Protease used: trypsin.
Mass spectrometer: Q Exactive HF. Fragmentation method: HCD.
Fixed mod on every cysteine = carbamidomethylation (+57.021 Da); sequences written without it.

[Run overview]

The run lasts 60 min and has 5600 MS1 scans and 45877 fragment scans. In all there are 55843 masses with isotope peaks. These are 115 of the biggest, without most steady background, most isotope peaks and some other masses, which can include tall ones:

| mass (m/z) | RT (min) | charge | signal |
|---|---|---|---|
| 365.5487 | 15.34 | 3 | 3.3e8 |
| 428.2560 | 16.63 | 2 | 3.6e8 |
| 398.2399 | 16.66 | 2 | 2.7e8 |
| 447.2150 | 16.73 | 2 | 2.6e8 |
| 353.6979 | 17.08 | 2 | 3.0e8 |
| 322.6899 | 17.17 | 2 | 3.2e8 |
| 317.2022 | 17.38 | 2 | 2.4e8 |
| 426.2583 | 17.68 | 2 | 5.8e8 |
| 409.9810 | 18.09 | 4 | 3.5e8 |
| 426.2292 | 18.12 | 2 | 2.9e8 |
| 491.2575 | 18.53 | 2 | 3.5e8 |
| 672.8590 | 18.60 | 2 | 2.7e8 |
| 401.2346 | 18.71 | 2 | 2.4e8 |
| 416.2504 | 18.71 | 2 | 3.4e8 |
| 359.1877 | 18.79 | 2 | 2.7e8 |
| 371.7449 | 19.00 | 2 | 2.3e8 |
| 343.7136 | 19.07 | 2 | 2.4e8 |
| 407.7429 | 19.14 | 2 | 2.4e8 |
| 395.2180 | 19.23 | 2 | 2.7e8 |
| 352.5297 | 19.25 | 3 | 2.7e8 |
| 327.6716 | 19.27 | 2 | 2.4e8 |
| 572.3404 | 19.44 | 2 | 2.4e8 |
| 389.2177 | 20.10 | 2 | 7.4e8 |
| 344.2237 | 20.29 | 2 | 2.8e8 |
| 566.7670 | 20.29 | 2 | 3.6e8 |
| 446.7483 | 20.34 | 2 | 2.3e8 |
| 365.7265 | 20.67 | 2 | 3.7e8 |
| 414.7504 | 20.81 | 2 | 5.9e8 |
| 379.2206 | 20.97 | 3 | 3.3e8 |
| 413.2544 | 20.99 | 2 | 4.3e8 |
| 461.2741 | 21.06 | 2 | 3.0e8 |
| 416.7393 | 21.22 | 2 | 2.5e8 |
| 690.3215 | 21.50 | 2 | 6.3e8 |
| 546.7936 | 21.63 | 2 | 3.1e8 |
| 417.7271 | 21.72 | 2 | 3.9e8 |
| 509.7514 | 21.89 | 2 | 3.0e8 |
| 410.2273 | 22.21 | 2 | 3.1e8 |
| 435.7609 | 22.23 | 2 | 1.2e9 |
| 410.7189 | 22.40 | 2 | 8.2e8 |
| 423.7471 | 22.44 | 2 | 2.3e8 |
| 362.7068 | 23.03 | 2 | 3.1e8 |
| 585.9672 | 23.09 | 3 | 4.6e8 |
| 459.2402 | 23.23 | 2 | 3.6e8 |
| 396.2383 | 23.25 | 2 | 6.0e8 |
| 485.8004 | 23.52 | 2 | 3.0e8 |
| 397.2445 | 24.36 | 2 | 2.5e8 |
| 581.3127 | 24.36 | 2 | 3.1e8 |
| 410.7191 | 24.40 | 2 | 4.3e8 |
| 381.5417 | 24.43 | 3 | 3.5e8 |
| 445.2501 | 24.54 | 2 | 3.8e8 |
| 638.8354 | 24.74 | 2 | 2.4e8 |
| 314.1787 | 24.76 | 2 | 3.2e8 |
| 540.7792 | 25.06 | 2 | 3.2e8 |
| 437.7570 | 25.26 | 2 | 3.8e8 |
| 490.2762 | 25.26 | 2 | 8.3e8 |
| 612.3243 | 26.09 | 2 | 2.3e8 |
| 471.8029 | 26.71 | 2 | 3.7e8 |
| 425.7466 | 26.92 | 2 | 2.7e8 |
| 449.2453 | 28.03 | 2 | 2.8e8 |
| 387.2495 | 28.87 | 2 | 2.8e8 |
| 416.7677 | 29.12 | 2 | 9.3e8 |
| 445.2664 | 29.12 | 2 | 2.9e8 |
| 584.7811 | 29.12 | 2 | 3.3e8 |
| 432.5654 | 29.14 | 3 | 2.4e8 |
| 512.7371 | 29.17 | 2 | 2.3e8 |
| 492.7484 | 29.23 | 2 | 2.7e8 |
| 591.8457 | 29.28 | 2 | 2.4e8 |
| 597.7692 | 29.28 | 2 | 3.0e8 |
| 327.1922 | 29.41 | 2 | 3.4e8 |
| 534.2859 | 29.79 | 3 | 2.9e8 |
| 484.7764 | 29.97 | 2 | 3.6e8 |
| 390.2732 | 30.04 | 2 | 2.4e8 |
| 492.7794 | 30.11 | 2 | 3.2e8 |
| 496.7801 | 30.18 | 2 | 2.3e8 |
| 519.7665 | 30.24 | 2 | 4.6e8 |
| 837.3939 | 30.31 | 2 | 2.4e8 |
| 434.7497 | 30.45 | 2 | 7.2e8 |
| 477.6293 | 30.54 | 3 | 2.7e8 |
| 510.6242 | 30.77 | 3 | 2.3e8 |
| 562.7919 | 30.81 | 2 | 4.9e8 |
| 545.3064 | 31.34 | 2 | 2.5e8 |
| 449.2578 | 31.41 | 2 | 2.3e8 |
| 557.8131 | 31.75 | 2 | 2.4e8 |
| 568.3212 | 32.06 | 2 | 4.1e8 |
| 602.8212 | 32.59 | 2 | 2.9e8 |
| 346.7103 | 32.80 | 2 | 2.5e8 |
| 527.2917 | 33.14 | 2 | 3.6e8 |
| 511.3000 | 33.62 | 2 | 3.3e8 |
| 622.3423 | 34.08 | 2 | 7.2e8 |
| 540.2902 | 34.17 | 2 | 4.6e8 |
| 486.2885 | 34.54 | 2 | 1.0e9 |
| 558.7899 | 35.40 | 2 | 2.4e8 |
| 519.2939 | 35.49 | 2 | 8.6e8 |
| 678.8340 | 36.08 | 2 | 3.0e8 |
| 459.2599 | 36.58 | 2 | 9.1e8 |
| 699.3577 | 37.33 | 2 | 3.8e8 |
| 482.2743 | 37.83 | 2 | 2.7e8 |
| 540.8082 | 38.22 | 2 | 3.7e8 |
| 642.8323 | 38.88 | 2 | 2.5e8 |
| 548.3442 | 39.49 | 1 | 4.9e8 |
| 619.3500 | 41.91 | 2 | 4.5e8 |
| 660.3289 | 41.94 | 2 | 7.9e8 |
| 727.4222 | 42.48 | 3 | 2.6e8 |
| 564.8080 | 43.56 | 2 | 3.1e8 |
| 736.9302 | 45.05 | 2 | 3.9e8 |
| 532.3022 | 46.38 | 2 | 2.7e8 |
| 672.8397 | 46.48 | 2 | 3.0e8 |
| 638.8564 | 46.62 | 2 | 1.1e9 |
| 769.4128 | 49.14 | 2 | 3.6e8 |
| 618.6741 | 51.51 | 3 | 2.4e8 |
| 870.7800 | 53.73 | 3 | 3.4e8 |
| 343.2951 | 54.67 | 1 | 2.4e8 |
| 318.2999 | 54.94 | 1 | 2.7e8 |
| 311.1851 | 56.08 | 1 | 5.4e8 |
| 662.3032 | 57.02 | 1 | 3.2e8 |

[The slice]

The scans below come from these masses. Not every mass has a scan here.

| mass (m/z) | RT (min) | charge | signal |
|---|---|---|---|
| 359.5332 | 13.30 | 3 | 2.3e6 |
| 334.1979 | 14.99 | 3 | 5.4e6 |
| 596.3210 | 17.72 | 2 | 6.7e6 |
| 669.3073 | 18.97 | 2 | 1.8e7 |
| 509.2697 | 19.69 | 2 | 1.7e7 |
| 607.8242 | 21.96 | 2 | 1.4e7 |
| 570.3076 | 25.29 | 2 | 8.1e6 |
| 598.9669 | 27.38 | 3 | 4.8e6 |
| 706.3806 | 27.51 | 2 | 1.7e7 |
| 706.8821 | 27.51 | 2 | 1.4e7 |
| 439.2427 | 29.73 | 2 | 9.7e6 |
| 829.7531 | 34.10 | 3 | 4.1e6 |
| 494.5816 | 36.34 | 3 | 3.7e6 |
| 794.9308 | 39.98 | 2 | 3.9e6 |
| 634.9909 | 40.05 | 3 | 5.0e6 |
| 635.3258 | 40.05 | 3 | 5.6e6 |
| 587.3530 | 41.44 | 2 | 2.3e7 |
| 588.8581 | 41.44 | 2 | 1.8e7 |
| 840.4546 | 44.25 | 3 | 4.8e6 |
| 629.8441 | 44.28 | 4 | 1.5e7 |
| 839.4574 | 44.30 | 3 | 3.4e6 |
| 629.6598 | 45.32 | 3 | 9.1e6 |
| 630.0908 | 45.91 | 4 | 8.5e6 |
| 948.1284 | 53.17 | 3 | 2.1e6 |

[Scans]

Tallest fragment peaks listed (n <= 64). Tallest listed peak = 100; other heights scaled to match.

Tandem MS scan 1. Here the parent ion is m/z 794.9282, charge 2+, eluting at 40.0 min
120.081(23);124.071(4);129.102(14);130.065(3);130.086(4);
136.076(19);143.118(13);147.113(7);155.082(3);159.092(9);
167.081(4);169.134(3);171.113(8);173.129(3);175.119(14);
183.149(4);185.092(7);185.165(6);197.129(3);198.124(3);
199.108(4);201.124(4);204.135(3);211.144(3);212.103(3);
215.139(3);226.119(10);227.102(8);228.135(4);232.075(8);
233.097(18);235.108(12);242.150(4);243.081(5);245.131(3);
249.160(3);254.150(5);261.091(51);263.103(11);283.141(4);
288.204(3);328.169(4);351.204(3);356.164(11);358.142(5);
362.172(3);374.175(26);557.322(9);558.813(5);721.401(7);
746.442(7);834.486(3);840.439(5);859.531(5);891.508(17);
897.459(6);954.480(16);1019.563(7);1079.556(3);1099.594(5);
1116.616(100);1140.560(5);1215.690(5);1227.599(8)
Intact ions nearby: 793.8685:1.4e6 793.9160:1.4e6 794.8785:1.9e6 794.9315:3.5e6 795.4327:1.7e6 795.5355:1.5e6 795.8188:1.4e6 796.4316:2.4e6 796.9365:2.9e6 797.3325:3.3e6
Ions assigned:
- 175.119: y1 +R
- 288.204: y2 +I
- 721.401: y6
- 834.486: y7 +I
- 891.508: y8 +G
- 1019.563: y9 +Q
- 1116.616: y10 +P
- 558.813: y10 2+
- 1215.690: y11 +V
- 261.091: b2 +EM
- 374.175: b3 +L
- 1099.594: y10-NH3
- 243.081: b2-H2O
- 356.164: b3-H2O
- 233.097: a2
- 143.118: GI-CO internal
- 169.134: VP-CO internal
- 171.113: GI internal
- 197.129: VP internal
- 198.124: PQ-CO internal
- 215.139: IT internal
- 226.119: PQ internal
- 245.131: ML internal
- 283.141: PQG internal
- 120.081: imm. F
Putative peptide: EMLVPQGITNFAIR
Assignment confidence: 99%

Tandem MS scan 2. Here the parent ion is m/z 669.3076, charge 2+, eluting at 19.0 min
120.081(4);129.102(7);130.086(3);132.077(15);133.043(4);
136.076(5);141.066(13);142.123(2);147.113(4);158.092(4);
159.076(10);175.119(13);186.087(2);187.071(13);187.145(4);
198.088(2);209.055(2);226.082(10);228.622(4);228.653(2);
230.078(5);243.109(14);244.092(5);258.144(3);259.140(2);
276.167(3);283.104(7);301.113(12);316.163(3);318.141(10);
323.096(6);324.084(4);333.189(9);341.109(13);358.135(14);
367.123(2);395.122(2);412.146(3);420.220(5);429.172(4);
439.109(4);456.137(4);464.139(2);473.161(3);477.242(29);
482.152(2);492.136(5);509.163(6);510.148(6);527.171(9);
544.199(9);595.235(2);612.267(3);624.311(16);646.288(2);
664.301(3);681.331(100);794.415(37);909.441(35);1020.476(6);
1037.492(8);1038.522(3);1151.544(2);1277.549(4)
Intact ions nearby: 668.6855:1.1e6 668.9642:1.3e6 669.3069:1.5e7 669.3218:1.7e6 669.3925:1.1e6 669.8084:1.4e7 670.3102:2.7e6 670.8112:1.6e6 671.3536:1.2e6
Ions assigned:
- 175.119: y1 +R
- 276.167: y2 +T
- 333.189: y3 +G
- 420.220: y4 +S
- 477.242: y5 +G
- 624.311: y6 +F
- 681.331: y7 +G
- 794.415: y8 +I
- 909.441: y9 +D
- 1037.492: y10 +Q
- 1151.544: y11 +N
- 187.071: b2 +AD
- 301.113: b3 +N
- 429.172: b4 +Q
- 544.199: b5 +D
- 158.092: y1-NH3
- 259.140: y2-NH3
- 316.163: y3-NH3
- 664.301: y7-NH3
- 1020.476: y10-NH3
- 283.104: b3-H2O
- 412.146: b4-NH3
- 527.171: b5-NH3
- 159.076: a2
- 230.078: DN internal
- 243.109: NQ internal
- 244.092: QD internal
- 358.135: DNQ internal
- 473.161: DNQD internal
- 120.081: imm. F
Putative peptide: ADNQDIGFGSGTR
Assignment confidence: 99%

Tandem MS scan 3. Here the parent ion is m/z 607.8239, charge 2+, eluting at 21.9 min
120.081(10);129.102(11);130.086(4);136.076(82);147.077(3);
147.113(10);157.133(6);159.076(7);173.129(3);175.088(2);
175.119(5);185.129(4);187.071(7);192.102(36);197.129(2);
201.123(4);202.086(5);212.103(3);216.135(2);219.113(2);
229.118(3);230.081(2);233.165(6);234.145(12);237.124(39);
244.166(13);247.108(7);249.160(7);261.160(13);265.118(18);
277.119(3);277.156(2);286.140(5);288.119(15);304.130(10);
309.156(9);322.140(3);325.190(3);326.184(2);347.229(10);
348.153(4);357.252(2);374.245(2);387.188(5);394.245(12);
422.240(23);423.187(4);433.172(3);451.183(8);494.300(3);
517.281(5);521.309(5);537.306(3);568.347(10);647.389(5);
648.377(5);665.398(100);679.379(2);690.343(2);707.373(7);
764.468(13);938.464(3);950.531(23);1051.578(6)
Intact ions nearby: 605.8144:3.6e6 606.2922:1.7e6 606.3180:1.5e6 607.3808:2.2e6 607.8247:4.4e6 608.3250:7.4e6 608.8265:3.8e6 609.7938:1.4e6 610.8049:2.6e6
Ions assigned:
- 147.113: y1 +K
- 244.166: y2 +P
- 357.252: y3 +L
- 568.347: y5 +PN
- 665.398: y6 +P
- 764.468: y7 +V
- 950.531: y9 +GE
- 1051.578: y10 +T
- 265.118: b2 +YT
- 322.140: b3 +G
- 451.183: b4 +E
- 129.102: y1-H2O
- 130.086: y1-NH3
- 648.377: y6-NH3
- 247.108: b2-H2O
- 304.130: b3-H2O
- 433.172: b4-H2O
- 237.124: a2
- 423.187: a4
- 159.076: TG internal
- 187.071: GE internal
- 197.129: VP internal
- 201.123: EV-CO internal
- 212.103: PN internal
- 229.118: EV internal
- 286.140: GEV internal
- 288.119: TGE internal
- 309.156: PPN internal
- 325.190: PNL internal
- 387.188: TGEV internal
- 422.240: PPNL internal
- 136.076: imm. Y
Putative peptide: YTGEVPPNLPK
Assignment confidence: 99%

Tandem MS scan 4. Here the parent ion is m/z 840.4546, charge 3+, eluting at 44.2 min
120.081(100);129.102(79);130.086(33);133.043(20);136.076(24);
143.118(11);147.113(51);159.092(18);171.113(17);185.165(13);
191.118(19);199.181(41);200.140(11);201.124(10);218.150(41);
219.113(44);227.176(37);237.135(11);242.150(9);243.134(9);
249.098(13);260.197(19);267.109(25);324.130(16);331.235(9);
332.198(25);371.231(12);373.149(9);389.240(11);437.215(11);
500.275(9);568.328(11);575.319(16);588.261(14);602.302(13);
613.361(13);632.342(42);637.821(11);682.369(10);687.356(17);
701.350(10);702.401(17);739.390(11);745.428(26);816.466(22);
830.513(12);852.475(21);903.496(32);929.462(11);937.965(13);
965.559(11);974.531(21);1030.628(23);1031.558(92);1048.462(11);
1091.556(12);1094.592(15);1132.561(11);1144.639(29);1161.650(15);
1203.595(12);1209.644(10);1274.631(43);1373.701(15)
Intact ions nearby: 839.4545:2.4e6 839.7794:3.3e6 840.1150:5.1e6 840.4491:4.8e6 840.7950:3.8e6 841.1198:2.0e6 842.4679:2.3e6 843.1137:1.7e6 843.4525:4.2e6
Ions assigned:
- 147.113: y1 +K
- 218.150: y2 +A
- 331.235: y3 +I
- 702.401: y6 +EEL
- 1030.628: y9 +SLK
- 1161.650: y10 +M
- 219.113: b2 +FA
- 332.198: b3 +I
- 568.328: b5 +VH
- 682.369: b6 +N
- 739.390: b7 +G
- 852.475: b8 +I
- 965.559: b9 +I
- 1094.592: b10 +E
- 129.102: y1-H2O
- 130.086: y1-NH3
- 200.140: y2-H2O
- 201.124: y2-NH3
- 1144.639: y10-NH3
- 191.118: a2
- 371.231: LKE internal
- 500.275: LKEE internal
- 120.081: imm. F
Putative peptide: FAIVHNGIIEN(deam)FMSLKEELIAK via the M+2 peak
Assignment confidence: 85%

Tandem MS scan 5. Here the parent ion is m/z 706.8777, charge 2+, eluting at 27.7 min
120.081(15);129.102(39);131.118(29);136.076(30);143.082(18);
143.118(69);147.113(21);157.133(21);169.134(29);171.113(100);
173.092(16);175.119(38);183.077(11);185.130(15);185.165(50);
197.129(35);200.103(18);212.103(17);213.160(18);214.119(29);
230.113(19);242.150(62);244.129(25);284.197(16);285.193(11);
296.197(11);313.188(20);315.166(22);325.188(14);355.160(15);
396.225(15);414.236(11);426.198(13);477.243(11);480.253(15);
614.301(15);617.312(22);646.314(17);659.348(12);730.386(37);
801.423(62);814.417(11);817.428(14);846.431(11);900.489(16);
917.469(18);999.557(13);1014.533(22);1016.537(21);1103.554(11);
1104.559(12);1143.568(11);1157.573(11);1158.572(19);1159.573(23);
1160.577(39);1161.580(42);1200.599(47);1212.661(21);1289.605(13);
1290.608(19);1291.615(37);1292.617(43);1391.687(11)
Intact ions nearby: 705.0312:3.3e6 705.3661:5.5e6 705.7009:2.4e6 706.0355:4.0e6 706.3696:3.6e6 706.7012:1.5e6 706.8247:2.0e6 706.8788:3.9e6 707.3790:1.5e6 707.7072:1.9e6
Ions assigned:
- 175.119: y1 +R
- 646.314: y6
- 846.431: y8 +SL
- 917.469: y9 +A
- 1016.537: y10 +V
- 1212.661: y12 +PV
- 200.103: b2 +AQ
- 396.225: b4 +PV
- 183.077: b2-NH3
Putative peptide: AQPVVASLGAEVDR via the M+1 peak
Assignment confidence: 80%

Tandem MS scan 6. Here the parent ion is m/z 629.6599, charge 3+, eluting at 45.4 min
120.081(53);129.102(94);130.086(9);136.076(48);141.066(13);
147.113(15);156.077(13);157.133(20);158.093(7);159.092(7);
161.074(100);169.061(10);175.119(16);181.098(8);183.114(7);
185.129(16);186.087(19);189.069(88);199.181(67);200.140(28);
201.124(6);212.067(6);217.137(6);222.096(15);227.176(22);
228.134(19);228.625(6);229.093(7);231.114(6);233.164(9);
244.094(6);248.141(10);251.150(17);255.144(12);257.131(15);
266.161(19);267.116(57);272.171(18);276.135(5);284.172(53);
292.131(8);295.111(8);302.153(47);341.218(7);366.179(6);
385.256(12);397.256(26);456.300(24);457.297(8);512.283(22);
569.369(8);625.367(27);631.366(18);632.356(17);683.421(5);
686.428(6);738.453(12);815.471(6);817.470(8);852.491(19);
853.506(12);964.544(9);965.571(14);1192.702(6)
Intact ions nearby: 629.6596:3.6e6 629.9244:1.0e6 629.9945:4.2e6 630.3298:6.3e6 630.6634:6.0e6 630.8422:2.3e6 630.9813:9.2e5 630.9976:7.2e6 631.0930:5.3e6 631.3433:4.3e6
Ions assigned:
- 175.119: y1 +R
- 272.171: y2 +P
- 385.256: y3 +L
- 456.300: y4 +A
- 569.369: y5 +I
- 683.421: y6 +N
- 295.111: b2 +MY
- 158.093: y1-NH3
- 255.144: y2-NH3
- 267.116: a2
- 120.081: imm. F
- 136.076: imm. Y
Putative peptide: MYQFLDKFMNIALPR
Assignment confidence: 99%

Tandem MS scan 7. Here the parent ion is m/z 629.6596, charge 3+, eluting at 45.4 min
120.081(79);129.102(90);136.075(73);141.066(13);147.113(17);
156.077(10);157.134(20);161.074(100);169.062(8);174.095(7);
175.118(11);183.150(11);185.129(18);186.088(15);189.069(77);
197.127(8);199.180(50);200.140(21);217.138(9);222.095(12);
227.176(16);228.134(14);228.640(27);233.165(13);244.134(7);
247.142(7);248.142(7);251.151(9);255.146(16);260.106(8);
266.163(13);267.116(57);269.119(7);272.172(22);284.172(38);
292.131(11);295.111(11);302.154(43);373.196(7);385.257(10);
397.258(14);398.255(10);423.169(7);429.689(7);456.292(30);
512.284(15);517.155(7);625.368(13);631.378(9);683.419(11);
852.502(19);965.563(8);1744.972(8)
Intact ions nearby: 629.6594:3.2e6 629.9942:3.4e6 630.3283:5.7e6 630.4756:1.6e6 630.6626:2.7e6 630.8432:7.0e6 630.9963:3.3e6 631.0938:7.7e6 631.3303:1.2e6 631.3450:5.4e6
Same precursor as scan 6 and at about the same time. Recurring here: that scan's b2, y1, y2, y3, y4 and y6.
Ions assigned:
- 175.118: y1 +R
- 272.172: y2 +P
- 385.257: y3 +L
- 456.292: y4 +A
- 683.419: y6 +NI
- 295.111: b2 +MY
- 423.169: b3 +Q
- 255.146: y2-NH3
- 267.116: a2
- 120.081: imm. F
- 136.075: imm. Y
Putative peptide: MYQFLDKFMNIALPR
Assignment confidence: 99%

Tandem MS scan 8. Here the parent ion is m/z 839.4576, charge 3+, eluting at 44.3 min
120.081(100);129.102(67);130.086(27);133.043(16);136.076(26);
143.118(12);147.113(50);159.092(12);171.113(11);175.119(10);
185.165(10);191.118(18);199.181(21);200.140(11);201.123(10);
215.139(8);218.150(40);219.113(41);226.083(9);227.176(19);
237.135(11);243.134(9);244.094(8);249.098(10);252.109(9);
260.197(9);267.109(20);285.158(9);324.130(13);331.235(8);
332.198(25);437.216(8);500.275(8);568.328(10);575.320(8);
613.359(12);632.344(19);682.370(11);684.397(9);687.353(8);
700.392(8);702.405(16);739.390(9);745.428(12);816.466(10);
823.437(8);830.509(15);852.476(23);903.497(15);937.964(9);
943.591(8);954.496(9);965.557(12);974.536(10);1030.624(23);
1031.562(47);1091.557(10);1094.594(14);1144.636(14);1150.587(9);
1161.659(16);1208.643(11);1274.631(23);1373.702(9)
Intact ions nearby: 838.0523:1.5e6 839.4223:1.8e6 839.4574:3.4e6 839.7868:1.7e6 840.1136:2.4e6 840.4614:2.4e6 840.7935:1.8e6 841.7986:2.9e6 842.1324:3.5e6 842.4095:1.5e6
Ions assigned:
- 147.113: y1 +K
- 218.150: y2 +A
- 331.235: y3 +I
- 702.405: y6 +EEL
- 830.509: y7 +K
- 943.591: y8 +L
- 1030.624: y9 +S
- 1161.659: y10 +M
- 219.113: b2 +FA
- 332.198: b3 +I
- 568.328: b5 +VH
- 682.370: b6 +N
- 739.390: b7 +G
- 852.476: b8 +I
- 965.557: b9 +I
- 1094.594: b10 +E
- 1208.643: b11 +N
- 129.102: y1-H2O
- 130.086: y1-NH3
- 200.140: y2-H2O
- 201.123: y2-NH3
- 684.397: y6-H2O
- 1144.636: y10-NH3
- 191.118: a2
- 143.118: GI-CO internal
- 171.113: GI internal
- 199.181: II-CO internal
- 215.139: IE-CO internal
- 226.083: EN-H2O internal
- 227.176: II internal
- 237.135: VH internal
- 243.134: IE internal
- 244.094: EN internal
- 252.109: HN internal
- 285.158: NGI internal
- 500.275: LKEE internal
- 120.081: imm. F
Putative peptide: FAIVHNGIIENFMSLKEELIAK
Assignment confidence: 99%

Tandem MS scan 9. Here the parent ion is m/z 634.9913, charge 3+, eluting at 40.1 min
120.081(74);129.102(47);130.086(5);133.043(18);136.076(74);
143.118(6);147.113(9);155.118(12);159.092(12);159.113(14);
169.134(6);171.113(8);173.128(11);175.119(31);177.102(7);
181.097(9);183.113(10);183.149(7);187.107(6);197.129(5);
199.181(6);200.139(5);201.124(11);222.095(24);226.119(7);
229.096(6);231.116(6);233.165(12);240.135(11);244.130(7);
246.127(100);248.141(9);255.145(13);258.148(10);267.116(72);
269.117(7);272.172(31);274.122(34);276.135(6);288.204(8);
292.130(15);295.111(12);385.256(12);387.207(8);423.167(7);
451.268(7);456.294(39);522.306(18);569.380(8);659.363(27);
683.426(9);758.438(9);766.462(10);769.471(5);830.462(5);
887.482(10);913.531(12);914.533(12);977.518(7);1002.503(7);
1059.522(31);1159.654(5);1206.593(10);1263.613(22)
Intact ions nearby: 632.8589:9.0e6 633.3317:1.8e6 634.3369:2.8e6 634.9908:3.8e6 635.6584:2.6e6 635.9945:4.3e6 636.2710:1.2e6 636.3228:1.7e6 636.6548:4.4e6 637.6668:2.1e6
Compared with scan 6, this peptide measures about 15.99 Da heavier. Shared peaks include that scan's b2, y1, y2, y3, y4, y5 and y6.
Ions assigned:
- 175.119: y1 +R
- 272.172: y2 +P
- 385.256: y3 +L
- 456.294: y4 +A
- 569.380: y5 +I
- 683.426: y6 +N
- 830.462: y7 +M(ox)
- 977.518: y8 +F
- 295.111: b2 +MY
- 423.167: b3 +Q
- 255.145: y2-NH3
- 766.462: y7-CH4SO
- 913.531: y8-CH4SO
- 267.116: a2
- 120.081: imm. F
- 136.076: imm. Y
- 914.533: y8-CH4SO 13C
Putative peptide: MYQFLDKFM(ox)NIALPR
Assignment confidence: 99%

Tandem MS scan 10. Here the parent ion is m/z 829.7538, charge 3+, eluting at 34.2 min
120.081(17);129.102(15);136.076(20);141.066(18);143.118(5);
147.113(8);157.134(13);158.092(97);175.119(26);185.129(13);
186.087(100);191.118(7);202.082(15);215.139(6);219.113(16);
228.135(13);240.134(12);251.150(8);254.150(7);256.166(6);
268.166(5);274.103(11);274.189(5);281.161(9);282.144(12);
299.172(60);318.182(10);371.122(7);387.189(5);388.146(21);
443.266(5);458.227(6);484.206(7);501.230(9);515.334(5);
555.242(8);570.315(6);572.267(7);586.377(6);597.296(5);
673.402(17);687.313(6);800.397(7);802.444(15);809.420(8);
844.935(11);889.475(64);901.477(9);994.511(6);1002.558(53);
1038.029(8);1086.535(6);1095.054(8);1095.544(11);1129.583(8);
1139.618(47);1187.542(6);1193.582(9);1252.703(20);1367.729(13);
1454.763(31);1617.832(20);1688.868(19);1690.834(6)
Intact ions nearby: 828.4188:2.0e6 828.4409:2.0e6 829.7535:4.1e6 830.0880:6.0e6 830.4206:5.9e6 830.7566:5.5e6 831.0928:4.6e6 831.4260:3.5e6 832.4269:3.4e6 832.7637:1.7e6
Ions assigned:
- 175.119: y1 +R
- 274.189: y2 +V
- 515.334: y4 +QL
- 586.377: y5 +A
- 673.402: y6 +S
- 802.444: y7 +E
- 889.475: y8 +S
- 1002.558: y9 +L
- 1139.618: y10 +H
- 570.315: y10 2+
- 1252.703: y11 +L
- 1367.729: y12 +D
- 1454.763: y13 +S
- 1617.832: y14 +Y
- 809.420: y14 2+
- 1688.868: y15 +A
- 844.935: y15 2+
- 901.477: y16 2+ +I
- 994.511: y18 2+ +GE
- 1038.029: y19 2+ +S
- 1095.054: y20 2+ +N
- 186.087: b2 +NA
- 299.172: b3 +I
- 1086.535: y20-NH3 2+
- 281.161: b3-H2O
- 282.144: b3-NH3
- 158.092: a2
- 157.134: AI-CO internal
- 185.129: AI internal
- 202.082: NS internal
- 228.135: IN internal
- 251.150: LH internal
- 274.103: SGE internal
- 387.189: SGEI internal
- 388.146: NSGE internal
- 136.076: imm. Y
Putative peptide: NAINSGEIAYSDLHLSESAQLVR
Assignment confidence: 99%

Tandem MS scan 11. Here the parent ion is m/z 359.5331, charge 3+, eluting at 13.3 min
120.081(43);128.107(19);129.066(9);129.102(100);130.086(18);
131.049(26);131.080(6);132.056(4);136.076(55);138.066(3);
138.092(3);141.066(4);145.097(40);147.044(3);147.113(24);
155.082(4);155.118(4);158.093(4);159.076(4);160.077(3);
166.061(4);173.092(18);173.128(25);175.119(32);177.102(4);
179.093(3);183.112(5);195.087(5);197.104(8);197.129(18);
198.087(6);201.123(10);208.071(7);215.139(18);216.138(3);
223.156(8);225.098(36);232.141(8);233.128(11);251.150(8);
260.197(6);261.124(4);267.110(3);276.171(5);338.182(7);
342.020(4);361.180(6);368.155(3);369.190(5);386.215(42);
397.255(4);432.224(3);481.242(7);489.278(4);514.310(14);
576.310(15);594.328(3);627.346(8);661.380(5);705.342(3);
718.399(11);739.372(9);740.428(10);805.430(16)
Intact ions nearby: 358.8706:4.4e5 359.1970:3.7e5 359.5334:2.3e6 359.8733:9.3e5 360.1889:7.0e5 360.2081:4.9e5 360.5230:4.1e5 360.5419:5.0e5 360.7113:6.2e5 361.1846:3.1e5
Ions assigned:
- 175.119: y1 +R
- 386.215: y3 +PN
- 514.310: y4 +K
- 661.380: y5 +F
- 718.399: y6 +G
- 805.430: y7 +S
- 201.123: b2 +VT
- 158.093: y1-NH3
- 369.190: y3-NH3
- 183.112: b2-H2O
- 173.128: a2
- 120.081: imm. F
Putative peptide: VTASGFKPNR
Assignment confidence: 98%

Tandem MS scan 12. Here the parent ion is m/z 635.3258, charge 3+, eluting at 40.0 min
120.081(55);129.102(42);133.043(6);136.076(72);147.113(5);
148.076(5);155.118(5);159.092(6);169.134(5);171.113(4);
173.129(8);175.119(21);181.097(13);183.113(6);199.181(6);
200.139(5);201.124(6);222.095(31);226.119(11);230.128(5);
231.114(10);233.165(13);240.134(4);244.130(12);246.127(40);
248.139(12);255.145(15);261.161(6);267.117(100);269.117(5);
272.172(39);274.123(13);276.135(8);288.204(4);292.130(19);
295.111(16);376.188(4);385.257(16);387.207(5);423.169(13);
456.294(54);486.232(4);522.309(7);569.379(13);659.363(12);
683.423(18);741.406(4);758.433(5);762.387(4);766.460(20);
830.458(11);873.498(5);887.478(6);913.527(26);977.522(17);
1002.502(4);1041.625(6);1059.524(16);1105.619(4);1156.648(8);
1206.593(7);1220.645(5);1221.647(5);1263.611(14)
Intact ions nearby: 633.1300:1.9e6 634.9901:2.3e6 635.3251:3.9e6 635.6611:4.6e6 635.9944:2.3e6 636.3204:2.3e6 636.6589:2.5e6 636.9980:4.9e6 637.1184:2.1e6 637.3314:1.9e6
Ions assigned:
- 175.119: y1 +R
- 272.172: y2 +P
- 385.257: y3 +L
- 456.294: y4 +A
- 569.379: y5 +I
- 683.423: y6 +N
- 830.458: y7 +M(ox)
- 977.522: y8 +F
- 1105.619: y9 +K
- 1220.645: y10 +D
- 295.111: b2 +MY
- 423.169: b3 +Q
- 255.145: y2-NH3
- 766.460: y7-CH4SO
- 913.527: y8-CH4SO
- 1041.625: y9-CH4SO
- 1156.648: y10-CH4SO
- 267.117: a2
- 233.165: FL-CO internal
- 244.130: DK internal
- 248.139: QF-CO internal
- 261.161: FL internal
- 276.135: QF internal
- 292.130: YQ internal
- 376.188: FLD internal
- 120.081: imm. F
- 136.076: imm. Y
- 1221.647: y10 13C
Putative peptide: MYQFLDKFM(ox)NIALPR via the M+1 peak
Assignment confidence: 99%

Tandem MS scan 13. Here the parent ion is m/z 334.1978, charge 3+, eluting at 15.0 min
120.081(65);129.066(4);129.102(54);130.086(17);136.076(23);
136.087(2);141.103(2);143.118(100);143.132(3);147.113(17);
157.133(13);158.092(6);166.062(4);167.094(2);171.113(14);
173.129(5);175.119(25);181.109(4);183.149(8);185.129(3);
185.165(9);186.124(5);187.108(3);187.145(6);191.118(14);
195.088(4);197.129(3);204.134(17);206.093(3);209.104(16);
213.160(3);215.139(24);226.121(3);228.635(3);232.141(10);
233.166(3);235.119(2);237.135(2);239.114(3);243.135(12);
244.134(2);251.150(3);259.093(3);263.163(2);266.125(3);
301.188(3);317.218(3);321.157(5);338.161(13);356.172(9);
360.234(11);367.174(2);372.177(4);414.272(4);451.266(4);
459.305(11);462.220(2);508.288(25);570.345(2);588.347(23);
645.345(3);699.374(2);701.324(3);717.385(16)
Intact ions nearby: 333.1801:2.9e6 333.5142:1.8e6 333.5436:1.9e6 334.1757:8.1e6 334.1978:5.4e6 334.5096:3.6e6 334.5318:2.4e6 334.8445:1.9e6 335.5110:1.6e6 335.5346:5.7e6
Ions assigned:
- 175.119: y1 +R
- 232.141: y2 +G
- 360.234: y3 +K
- 459.305: y4 +V
- 588.347: y5 +E
- 717.385: y6 +E
- 171.113: b2 +AV
- 158.092: y1-NH3
- 570.345: y5-H2O
- 699.374: y6-H2O
- 143.118: a2
- 372.177: LEE internal
Putative peptide: AVLEEVKGR
Assignment confidence: 99%
Likely co-fragmented peptide: HAFHGLYR, charge 3, m/z 334.18; its peaks: b2 209.104, b3 356.172, y3 451.266, y4 508.288, y5 645.345

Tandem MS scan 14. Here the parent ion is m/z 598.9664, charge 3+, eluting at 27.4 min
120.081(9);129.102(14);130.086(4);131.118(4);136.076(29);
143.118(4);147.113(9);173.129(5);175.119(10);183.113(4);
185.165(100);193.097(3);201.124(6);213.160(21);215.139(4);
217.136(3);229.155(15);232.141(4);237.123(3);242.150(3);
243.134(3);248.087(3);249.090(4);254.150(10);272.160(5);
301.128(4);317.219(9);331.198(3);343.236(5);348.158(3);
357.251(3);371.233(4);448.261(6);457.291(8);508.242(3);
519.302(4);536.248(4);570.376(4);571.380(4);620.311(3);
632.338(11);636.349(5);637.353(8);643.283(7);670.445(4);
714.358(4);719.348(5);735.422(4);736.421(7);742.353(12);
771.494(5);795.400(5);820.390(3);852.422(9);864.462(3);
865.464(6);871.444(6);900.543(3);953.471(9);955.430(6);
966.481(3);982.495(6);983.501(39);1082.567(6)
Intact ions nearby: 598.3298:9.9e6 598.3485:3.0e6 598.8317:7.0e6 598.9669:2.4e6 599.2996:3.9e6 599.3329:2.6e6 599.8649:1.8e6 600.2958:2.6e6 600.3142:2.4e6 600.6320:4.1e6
Ions assigned:
- 175.119: y1 +R
- 232.141: y2 +G
- 632.338: y6
- 795.400: y7 +Y
- 852.422: y8 +G
- 953.471: y9 +T
- 301.128: b2 +HY
- 643.283: b6
- 742.353: b7 +V
- 714.358: a7
- 136.076: imm. Y
Putative peptide: HYLGDGVVTGYGTIEGR via the M+1 peak
Assignment confidence: 99%

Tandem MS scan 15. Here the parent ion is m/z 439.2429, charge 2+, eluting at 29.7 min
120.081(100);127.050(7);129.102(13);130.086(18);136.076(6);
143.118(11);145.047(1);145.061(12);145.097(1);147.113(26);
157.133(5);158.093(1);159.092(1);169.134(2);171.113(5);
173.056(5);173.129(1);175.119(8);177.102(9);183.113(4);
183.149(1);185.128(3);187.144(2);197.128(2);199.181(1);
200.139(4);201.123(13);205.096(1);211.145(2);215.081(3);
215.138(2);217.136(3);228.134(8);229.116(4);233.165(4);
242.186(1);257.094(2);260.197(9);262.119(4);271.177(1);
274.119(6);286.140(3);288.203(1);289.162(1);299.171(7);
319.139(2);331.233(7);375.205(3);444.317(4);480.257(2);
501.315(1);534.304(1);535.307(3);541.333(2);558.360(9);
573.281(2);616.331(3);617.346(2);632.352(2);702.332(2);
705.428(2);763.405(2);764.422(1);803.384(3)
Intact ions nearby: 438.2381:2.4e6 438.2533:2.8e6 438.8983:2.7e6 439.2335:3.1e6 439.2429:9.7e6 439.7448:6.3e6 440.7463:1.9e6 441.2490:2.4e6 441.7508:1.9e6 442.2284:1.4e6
Ions assigned:
- 147.113: y1 +K
- 260.197: y2 +I
- 331.233: y3 +A
- 444.317: y4 +L
- 558.360: y5 +N
- 705.428: y6 +F
- 173.056: b2 +DG
- 129.102: y1-H2O
- 130.086: y1-NH3
- 242.186: y2-H2O
- 541.333: y5-NH3
- 145.061: a2
- 157.133: LA-CO internal
- 177.102: GF-CO internal
- 185.128: LA internal
- 200.139: NL-CO internal
- 205.096: GF internal
- 228.134: NL internal
- 262.119: FN internal
- 299.171: NLA internal
- 319.139: GFN internal
- 375.205: FNL internal
- 120.081: imm. F
Putative peptide: DGFNLAIK
Assignment confidence: 99%

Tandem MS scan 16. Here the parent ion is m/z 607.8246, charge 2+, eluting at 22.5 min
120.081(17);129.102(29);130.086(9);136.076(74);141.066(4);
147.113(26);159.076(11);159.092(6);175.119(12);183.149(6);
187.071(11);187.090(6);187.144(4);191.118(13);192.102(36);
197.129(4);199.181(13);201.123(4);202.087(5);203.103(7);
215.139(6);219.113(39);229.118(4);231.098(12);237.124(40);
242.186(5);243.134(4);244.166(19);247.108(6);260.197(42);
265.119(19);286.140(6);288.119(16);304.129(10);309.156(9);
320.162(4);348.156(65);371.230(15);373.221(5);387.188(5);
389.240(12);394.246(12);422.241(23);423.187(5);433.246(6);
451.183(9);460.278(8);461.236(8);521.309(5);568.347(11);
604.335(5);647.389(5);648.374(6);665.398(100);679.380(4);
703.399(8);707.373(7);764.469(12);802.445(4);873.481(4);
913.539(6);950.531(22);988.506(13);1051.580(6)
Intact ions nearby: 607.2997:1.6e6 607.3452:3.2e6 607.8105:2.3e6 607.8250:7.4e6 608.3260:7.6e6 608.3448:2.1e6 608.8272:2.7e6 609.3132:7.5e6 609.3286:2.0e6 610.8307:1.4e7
Same precursor as scan 3. Shared peaks include scan 3's b4, y1, y2, y5, y6, y7, y9 and y10.
Ions assigned:
- 147.113: y1 +K
- 244.166: y2 +P
- 568.347: y5 +PNL
- 665.398: y6 +P
- 764.469: y7 +V
- 950.531: y9 +GE
- 1051.580: y10 +T
- 265.119: b2 +YT
- 451.183: b4 +GE
- 129.102: y1-H2O
- 130.086: y1-NH3
- 648.374: y6-NH3
- 247.108: b2-H2O
- 304.129: b3-H2O
- 237.124: a2
- 423.187: a4
- 286.140: GEV internal
- 288.119: TGE internal
- 309.156: PPN internal
- 387.188: TGEV internal
- 422.241: PPNL internal
- 136.076: imm. Y
Putative peptide: YTGEVPPNLPK
Assignment confidence: 99%
Likely co-fragmented peptide: TEAPIVGTGIEK, charge 2, m/z 607.84; its peaks: b2 231.098, y3 389.240, y6 604.335, y7 703.399, y9 913.539

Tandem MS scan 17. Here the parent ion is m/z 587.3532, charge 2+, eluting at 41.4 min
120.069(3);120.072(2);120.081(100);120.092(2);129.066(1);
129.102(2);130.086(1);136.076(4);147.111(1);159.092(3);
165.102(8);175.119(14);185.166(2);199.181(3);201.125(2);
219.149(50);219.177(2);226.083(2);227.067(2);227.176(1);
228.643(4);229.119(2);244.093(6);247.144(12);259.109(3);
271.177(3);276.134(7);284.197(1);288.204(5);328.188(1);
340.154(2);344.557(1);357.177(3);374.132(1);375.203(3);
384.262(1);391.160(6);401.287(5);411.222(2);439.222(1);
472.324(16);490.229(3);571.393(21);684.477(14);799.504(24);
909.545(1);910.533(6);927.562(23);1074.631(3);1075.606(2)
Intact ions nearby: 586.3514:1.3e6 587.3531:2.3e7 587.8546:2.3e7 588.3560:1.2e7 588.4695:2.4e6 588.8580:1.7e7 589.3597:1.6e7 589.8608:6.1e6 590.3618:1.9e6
Ions assigned:
- 175.119: y1 +R
- 288.204: y2 +L
- 401.287: y3 +I
- 472.324: y4 +A
- 571.393: y5 +V
- 684.477: y6 +I
- 799.504: y7 +D
- 927.562: y8 +Q
- 1074.631: y9 +F
- 247.144: b2 +VF
- 375.203: b3 +Q
- 490.229: b4 +D
- 271.177: y2-NH3
- 384.262: y3-NH3
- 909.545: y8-H2O
- 910.533: y8-NH3
- 219.149: a2
- 199.181: IL-CO internal
- 201.125: DI-CO internal
- 227.176: IL internal
- 229.119: DI internal
- 244.093: QD internal
- 276.134: FQ internal
- 284.197: IVA internal
- 328.188: DIV internal
- 357.177: QDI internal
- 391.160: FQD internal
- 120.081: imm. F
Putative peptide: VFQDIVAILR
Assignment confidence: 99%

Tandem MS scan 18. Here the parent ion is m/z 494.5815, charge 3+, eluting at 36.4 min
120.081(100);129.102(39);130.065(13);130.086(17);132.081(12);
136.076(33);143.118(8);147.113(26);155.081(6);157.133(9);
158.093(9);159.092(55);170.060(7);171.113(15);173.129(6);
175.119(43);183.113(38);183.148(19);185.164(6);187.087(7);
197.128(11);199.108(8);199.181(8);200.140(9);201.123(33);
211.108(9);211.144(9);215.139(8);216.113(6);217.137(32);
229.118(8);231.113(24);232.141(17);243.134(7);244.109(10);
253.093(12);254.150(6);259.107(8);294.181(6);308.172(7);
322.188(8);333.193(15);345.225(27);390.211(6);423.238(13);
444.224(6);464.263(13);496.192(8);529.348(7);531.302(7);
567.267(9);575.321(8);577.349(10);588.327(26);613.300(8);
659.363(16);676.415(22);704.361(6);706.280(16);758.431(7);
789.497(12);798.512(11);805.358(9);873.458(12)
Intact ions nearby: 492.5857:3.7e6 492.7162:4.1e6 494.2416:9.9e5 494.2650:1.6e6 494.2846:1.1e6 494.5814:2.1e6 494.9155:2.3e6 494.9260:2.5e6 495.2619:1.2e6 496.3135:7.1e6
Ions assigned:
- 175.119: y1 +R
- 232.141: y2 +G
- 345.225: y3 +L
- 531.302: y4 +W
- 588.327: y5 +G
- 659.363: y6 +A
- 758.431: y7 +V
- 873.458: y8 +D
- 229.118: b2 +EV
- 158.093: y1-NH3
- 211.108: b2-H2O
- 805.358: b7-H2O
- 201.123: a2
- 496.192: GWHD internal
- 159.092: imm. W
Putative peptide: EVGWHDVAGWLGR
Assignment confidence: 99%

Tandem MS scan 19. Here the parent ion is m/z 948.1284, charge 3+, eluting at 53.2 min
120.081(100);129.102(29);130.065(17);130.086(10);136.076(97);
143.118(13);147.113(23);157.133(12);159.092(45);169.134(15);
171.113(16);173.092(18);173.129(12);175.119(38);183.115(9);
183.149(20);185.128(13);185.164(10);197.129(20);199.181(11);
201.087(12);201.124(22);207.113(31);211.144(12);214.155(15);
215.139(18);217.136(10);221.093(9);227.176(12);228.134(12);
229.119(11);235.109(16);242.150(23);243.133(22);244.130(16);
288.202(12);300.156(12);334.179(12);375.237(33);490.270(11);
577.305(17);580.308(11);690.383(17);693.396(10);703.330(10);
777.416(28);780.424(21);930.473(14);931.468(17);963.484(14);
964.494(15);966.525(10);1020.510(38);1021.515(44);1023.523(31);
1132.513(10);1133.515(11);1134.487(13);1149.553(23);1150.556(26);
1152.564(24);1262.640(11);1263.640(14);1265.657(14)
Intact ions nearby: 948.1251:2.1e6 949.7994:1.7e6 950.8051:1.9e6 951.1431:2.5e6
Ions assigned:
- 175.119: y1 +R
- 288.202: y2 +L
- 375.237: y3 +S
- 490.270: y4 +D
- 577.305: y5 +S
- 690.383: y6 +L
- 777.416: y7 +S
- 963.484: y8 +W
- 1020.510: y9 +G
- 1149.553: y10 +E
- 1262.640: y11 +L
- 235.109: b2 +SF
- 1132.513: y10-NH3
- 207.113: a2
- 143.118: GL-CO internal
- 171.113: GL internal
- 173.129: SL-CO internal
- 183.115: SL-H2O internal
- 199.181: LL-CO internal
- 201.124: SL internal
- 215.139: LE-CO internal
- 221.093: YG internal
- 227.176: LL internal
- 243.133: LE internal
- 300.156: LEG internal
- 334.179: IYG internal
- 120.081: imm. F
- 136.076: imm. Y
- 159.092: imm. W
- 964.494: y8 13C
- 1021.515: y9 13C
- 1133.515: y10-NH3 13C
- 1150.556: y10 13C
- 1263.640: y11 13C
Putative peptide: SFGGGDAYASAFIYGLLEGWSLSDSLR via the M+3 peak
Assignment confidence: 90%

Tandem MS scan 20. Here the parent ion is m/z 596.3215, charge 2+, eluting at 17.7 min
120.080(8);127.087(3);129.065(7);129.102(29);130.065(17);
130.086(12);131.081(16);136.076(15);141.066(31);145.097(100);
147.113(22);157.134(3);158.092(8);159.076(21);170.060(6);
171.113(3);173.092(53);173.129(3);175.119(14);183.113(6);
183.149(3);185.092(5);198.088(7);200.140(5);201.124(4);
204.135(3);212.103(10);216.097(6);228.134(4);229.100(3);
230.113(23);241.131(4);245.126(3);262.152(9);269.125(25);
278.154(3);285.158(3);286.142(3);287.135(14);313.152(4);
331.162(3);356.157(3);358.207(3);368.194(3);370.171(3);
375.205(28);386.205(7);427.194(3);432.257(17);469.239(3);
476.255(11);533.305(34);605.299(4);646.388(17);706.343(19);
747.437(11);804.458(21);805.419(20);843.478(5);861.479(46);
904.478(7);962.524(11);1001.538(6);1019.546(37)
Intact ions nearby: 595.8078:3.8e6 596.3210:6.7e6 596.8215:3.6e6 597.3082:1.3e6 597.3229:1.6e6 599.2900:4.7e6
Ions assigned:
- 175.119: y1 +R
- 262.152: y2 +S
- 432.257: y4 +GI
- 533.305: y5 +T
- 646.388: y6 +I
- 747.437: y7 +T
- 804.458: y8 +G
- 861.479: y9 +G
- 962.524: y10 +T
- 1019.546: y11 +G
- 173.092: b2 +TA
- 230.113: b3 +G
- 331.162: b4 +T
- 158.092: y1-NH3
- 245.126: y2-NH3
- 358.207: y3-NH3
- 1001.538: y11-H2O
- 212.103: b3-H2O
- 313.152: b4-H2O
- 370.171: b5-H2O
- 427.194: b6-H2O
- 145.097: a2
- 129.065: AG internal
- 131.081: GT-CO internal
- 141.066: GT-H2O internal
- 159.076: GT internal
- 171.113: GI internal
- 173.129: IS-CO internal
- 183.113: IS-H2O internal
- 198.088: GTG-H2O internal
- 201.124: IS internal
- 216.097: GTG internal
- 287.135: AGTG internal
Putative peptide: TAGTGGTITGISR
Assignment confidence: 99%

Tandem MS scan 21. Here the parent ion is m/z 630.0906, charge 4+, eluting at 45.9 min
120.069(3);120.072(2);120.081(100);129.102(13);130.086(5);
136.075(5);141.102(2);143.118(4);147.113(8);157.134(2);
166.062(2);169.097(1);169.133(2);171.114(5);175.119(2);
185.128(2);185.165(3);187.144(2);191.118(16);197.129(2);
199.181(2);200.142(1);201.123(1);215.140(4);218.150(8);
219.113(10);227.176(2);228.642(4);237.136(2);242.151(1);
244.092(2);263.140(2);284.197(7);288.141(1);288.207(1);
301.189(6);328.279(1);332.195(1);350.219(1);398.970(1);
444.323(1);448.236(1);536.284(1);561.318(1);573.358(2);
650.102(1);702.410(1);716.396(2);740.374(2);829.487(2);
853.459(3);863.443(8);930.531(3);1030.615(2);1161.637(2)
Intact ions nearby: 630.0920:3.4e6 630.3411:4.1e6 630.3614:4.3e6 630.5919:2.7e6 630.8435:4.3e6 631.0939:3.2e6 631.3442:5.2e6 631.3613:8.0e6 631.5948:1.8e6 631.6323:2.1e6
Against scan 8, the neutral mass is about 0.98 Da heavier. Shared peaks include that scan's b2, b3, y1, y2, y6, y9 and y10. Moved by the same mass: scan 8's b7 to 740.374, b8 to 853.459.
Ions assigned:
- 147.113: y1 +K
- 218.150: y2 +A
- 444.323: y4 +LI
- 573.358: y5 +E
- 702.410: y6 +E
- 1030.615: y9 +SLK
- 1161.637: y10 +M
- 219.113: b2 +FA
- 332.195: b3 +I
- 740.374: b7
- 853.459: b8 +I
- 129.102: y1-H2O
- 130.086: y1-NH3
- 201.123: y2-NH3
- 191.118: a2
- 143.118: GI-CO internal
- 157.134: AI-CO internal
- 171.114: GI internal
- 185.128: AI internal
- 199.181: II-CO internal
- 227.176: II internal
- 237.136: VH internal
- 244.092: EN internal
- 284.197: AIV internal
- 350.219: IVH internal
- 120.081: imm. F
Putative peptide: FAIVHN(deam)GIIENFMSLKEELIAK
Assignment confidence: 90%

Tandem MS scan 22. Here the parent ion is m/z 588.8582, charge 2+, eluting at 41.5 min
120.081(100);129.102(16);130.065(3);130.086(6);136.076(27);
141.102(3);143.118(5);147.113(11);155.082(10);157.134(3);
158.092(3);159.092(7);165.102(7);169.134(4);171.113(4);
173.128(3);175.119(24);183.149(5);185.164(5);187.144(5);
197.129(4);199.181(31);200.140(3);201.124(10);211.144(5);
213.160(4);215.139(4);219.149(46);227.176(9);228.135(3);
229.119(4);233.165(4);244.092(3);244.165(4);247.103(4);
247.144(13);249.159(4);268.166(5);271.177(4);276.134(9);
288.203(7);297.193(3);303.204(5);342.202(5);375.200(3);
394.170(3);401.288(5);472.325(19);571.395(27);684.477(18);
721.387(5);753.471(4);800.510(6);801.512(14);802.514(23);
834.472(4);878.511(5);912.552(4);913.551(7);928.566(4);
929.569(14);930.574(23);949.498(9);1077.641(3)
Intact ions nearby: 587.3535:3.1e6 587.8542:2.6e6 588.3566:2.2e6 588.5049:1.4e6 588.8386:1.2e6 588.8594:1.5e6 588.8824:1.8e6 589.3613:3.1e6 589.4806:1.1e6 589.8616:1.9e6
Ions assigned:
- 175.119: y1 +R
- 288.203: y2 +L
- 401.288: y3 +I
- 472.325: y4 +A
- 571.395: y5 +V
- 684.477: y6 +I
- 247.144: b2 +VF
- 375.200: b3 +Q
- 158.092: y1-NH3
- 271.177: y2-NH3
- 219.149: a2
- 143.118: VA-CO internal
- 171.113: VA internal
- 185.164: IV-CO internal
- 199.181: IL-CO internal
- 201.124: DI-CO internal
- 213.160: IV internal
- 227.176: IL internal
- 229.119: DI internal
- 244.092: QD internal
- 276.134: FQ internal
- 120.081: imm. F
Putative peptide: VFQDIVAILR via the M+3 peak
Assignment confidence: 99%

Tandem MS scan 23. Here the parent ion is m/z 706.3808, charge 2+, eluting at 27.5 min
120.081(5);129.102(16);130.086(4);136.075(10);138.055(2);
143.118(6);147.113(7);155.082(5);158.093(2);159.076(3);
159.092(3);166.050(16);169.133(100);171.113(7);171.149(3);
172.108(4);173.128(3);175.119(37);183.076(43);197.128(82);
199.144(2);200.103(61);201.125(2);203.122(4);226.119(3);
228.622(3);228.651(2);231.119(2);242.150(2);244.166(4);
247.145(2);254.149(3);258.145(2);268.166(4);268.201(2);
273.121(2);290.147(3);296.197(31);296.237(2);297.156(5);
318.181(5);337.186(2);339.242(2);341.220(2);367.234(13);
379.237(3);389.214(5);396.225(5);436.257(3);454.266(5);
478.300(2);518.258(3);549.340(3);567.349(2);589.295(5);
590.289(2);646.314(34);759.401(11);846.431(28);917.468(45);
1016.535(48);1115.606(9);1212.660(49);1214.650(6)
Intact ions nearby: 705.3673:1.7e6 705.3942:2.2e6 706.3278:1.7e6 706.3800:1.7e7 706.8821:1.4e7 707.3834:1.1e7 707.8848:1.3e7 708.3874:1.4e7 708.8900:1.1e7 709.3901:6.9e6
Ions assigned:
- 175.119: y1 +R
- 290.147: y2 +D
- 389.214: y3 +V
- 518.258: y4 +E
- 589.295: y5 +A
- 646.314: y6 +G
- 759.401: y7 +L
- 846.431: y8 +S
- 917.468: y9 +A
- 1016.535: y10 +V
- 1115.606: y11 +V
- 1212.660: y12 +P
- 200.103: b2 +AQ
- 297.156: b3 +P
- 396.225: b4 +V
- 158.093: y1-NH3
- 273.121: y2-NH3
- 183.076: b2-NH3
- 172.108: a2
- 143.118: VA-CO internal
- 159.076: AS internal
- 169.133: PV-CO internal
- 171.113: VA internal
- 171.149: VV-CO internal
- 173.128: SL-CO internal
- 197.128: PV internal
- 199.144: VV internal
- 201.125: SL internal
- 226.119: QP internal
- 242.150: LGA internal
- 258.145: VAS internal
- 296.197: PVV internal
- 367.234: PVVA internal
- 454.266: PVVAS internal
- 567.349: PVVASL internal
Putative peptide: AQPVVASLGAEVDR
Assignment confidence: 99%

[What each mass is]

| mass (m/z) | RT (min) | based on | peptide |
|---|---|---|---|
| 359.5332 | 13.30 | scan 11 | VTASGFKPNR |
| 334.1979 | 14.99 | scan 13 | AVLEEVKGR |
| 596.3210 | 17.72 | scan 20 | TAGTGGTITGISR |
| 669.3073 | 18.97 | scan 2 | ADNQDIGFGSGTR |
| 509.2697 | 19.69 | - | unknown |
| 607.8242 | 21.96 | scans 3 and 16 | YTGEVPPNLPK |
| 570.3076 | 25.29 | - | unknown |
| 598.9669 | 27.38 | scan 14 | HYLGDGVVTGYGTIEGR via the M+1 peak |
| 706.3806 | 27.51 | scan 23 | AQPVVASLGAEVDR |
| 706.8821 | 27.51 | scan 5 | AQPVVASLGAEVDR via the M+1 peak (uncertain) |
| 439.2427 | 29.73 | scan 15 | DGFNLAIK |
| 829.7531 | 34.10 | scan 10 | NAINSGEIAYSDLHLSESAQLVR |
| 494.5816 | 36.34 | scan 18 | EVGWHDVAGWLGR |
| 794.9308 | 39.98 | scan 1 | EMLVPQGITNFAIR |
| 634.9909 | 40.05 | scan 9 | MYQFLDKFM(ox)NIALPR |
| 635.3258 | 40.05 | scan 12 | MYQFLDKFM(ox)NIALPR via the M+1 peak |
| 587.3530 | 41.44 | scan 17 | VFQDIVAILR |
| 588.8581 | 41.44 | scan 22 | VFQDIVAILR via the M+3 peak |
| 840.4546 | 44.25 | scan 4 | FAIVHNGIIEN(deam)FMSLKEELIAK via the M+2 peak |
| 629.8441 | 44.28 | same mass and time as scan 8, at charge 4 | FAIVHNGIIENFMSLKEELIAK |
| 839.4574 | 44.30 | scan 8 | FAIVHNGIIENFMSLKEELIAK |
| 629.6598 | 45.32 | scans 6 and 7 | MYQFLDKFMNIALPR |
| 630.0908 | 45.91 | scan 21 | FAIVHN(deam)GIIENFMSLKEELIAK |
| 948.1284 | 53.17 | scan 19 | SFGGGDAYASAFIYGLLEGWSLSDSLR via the M+3 peak |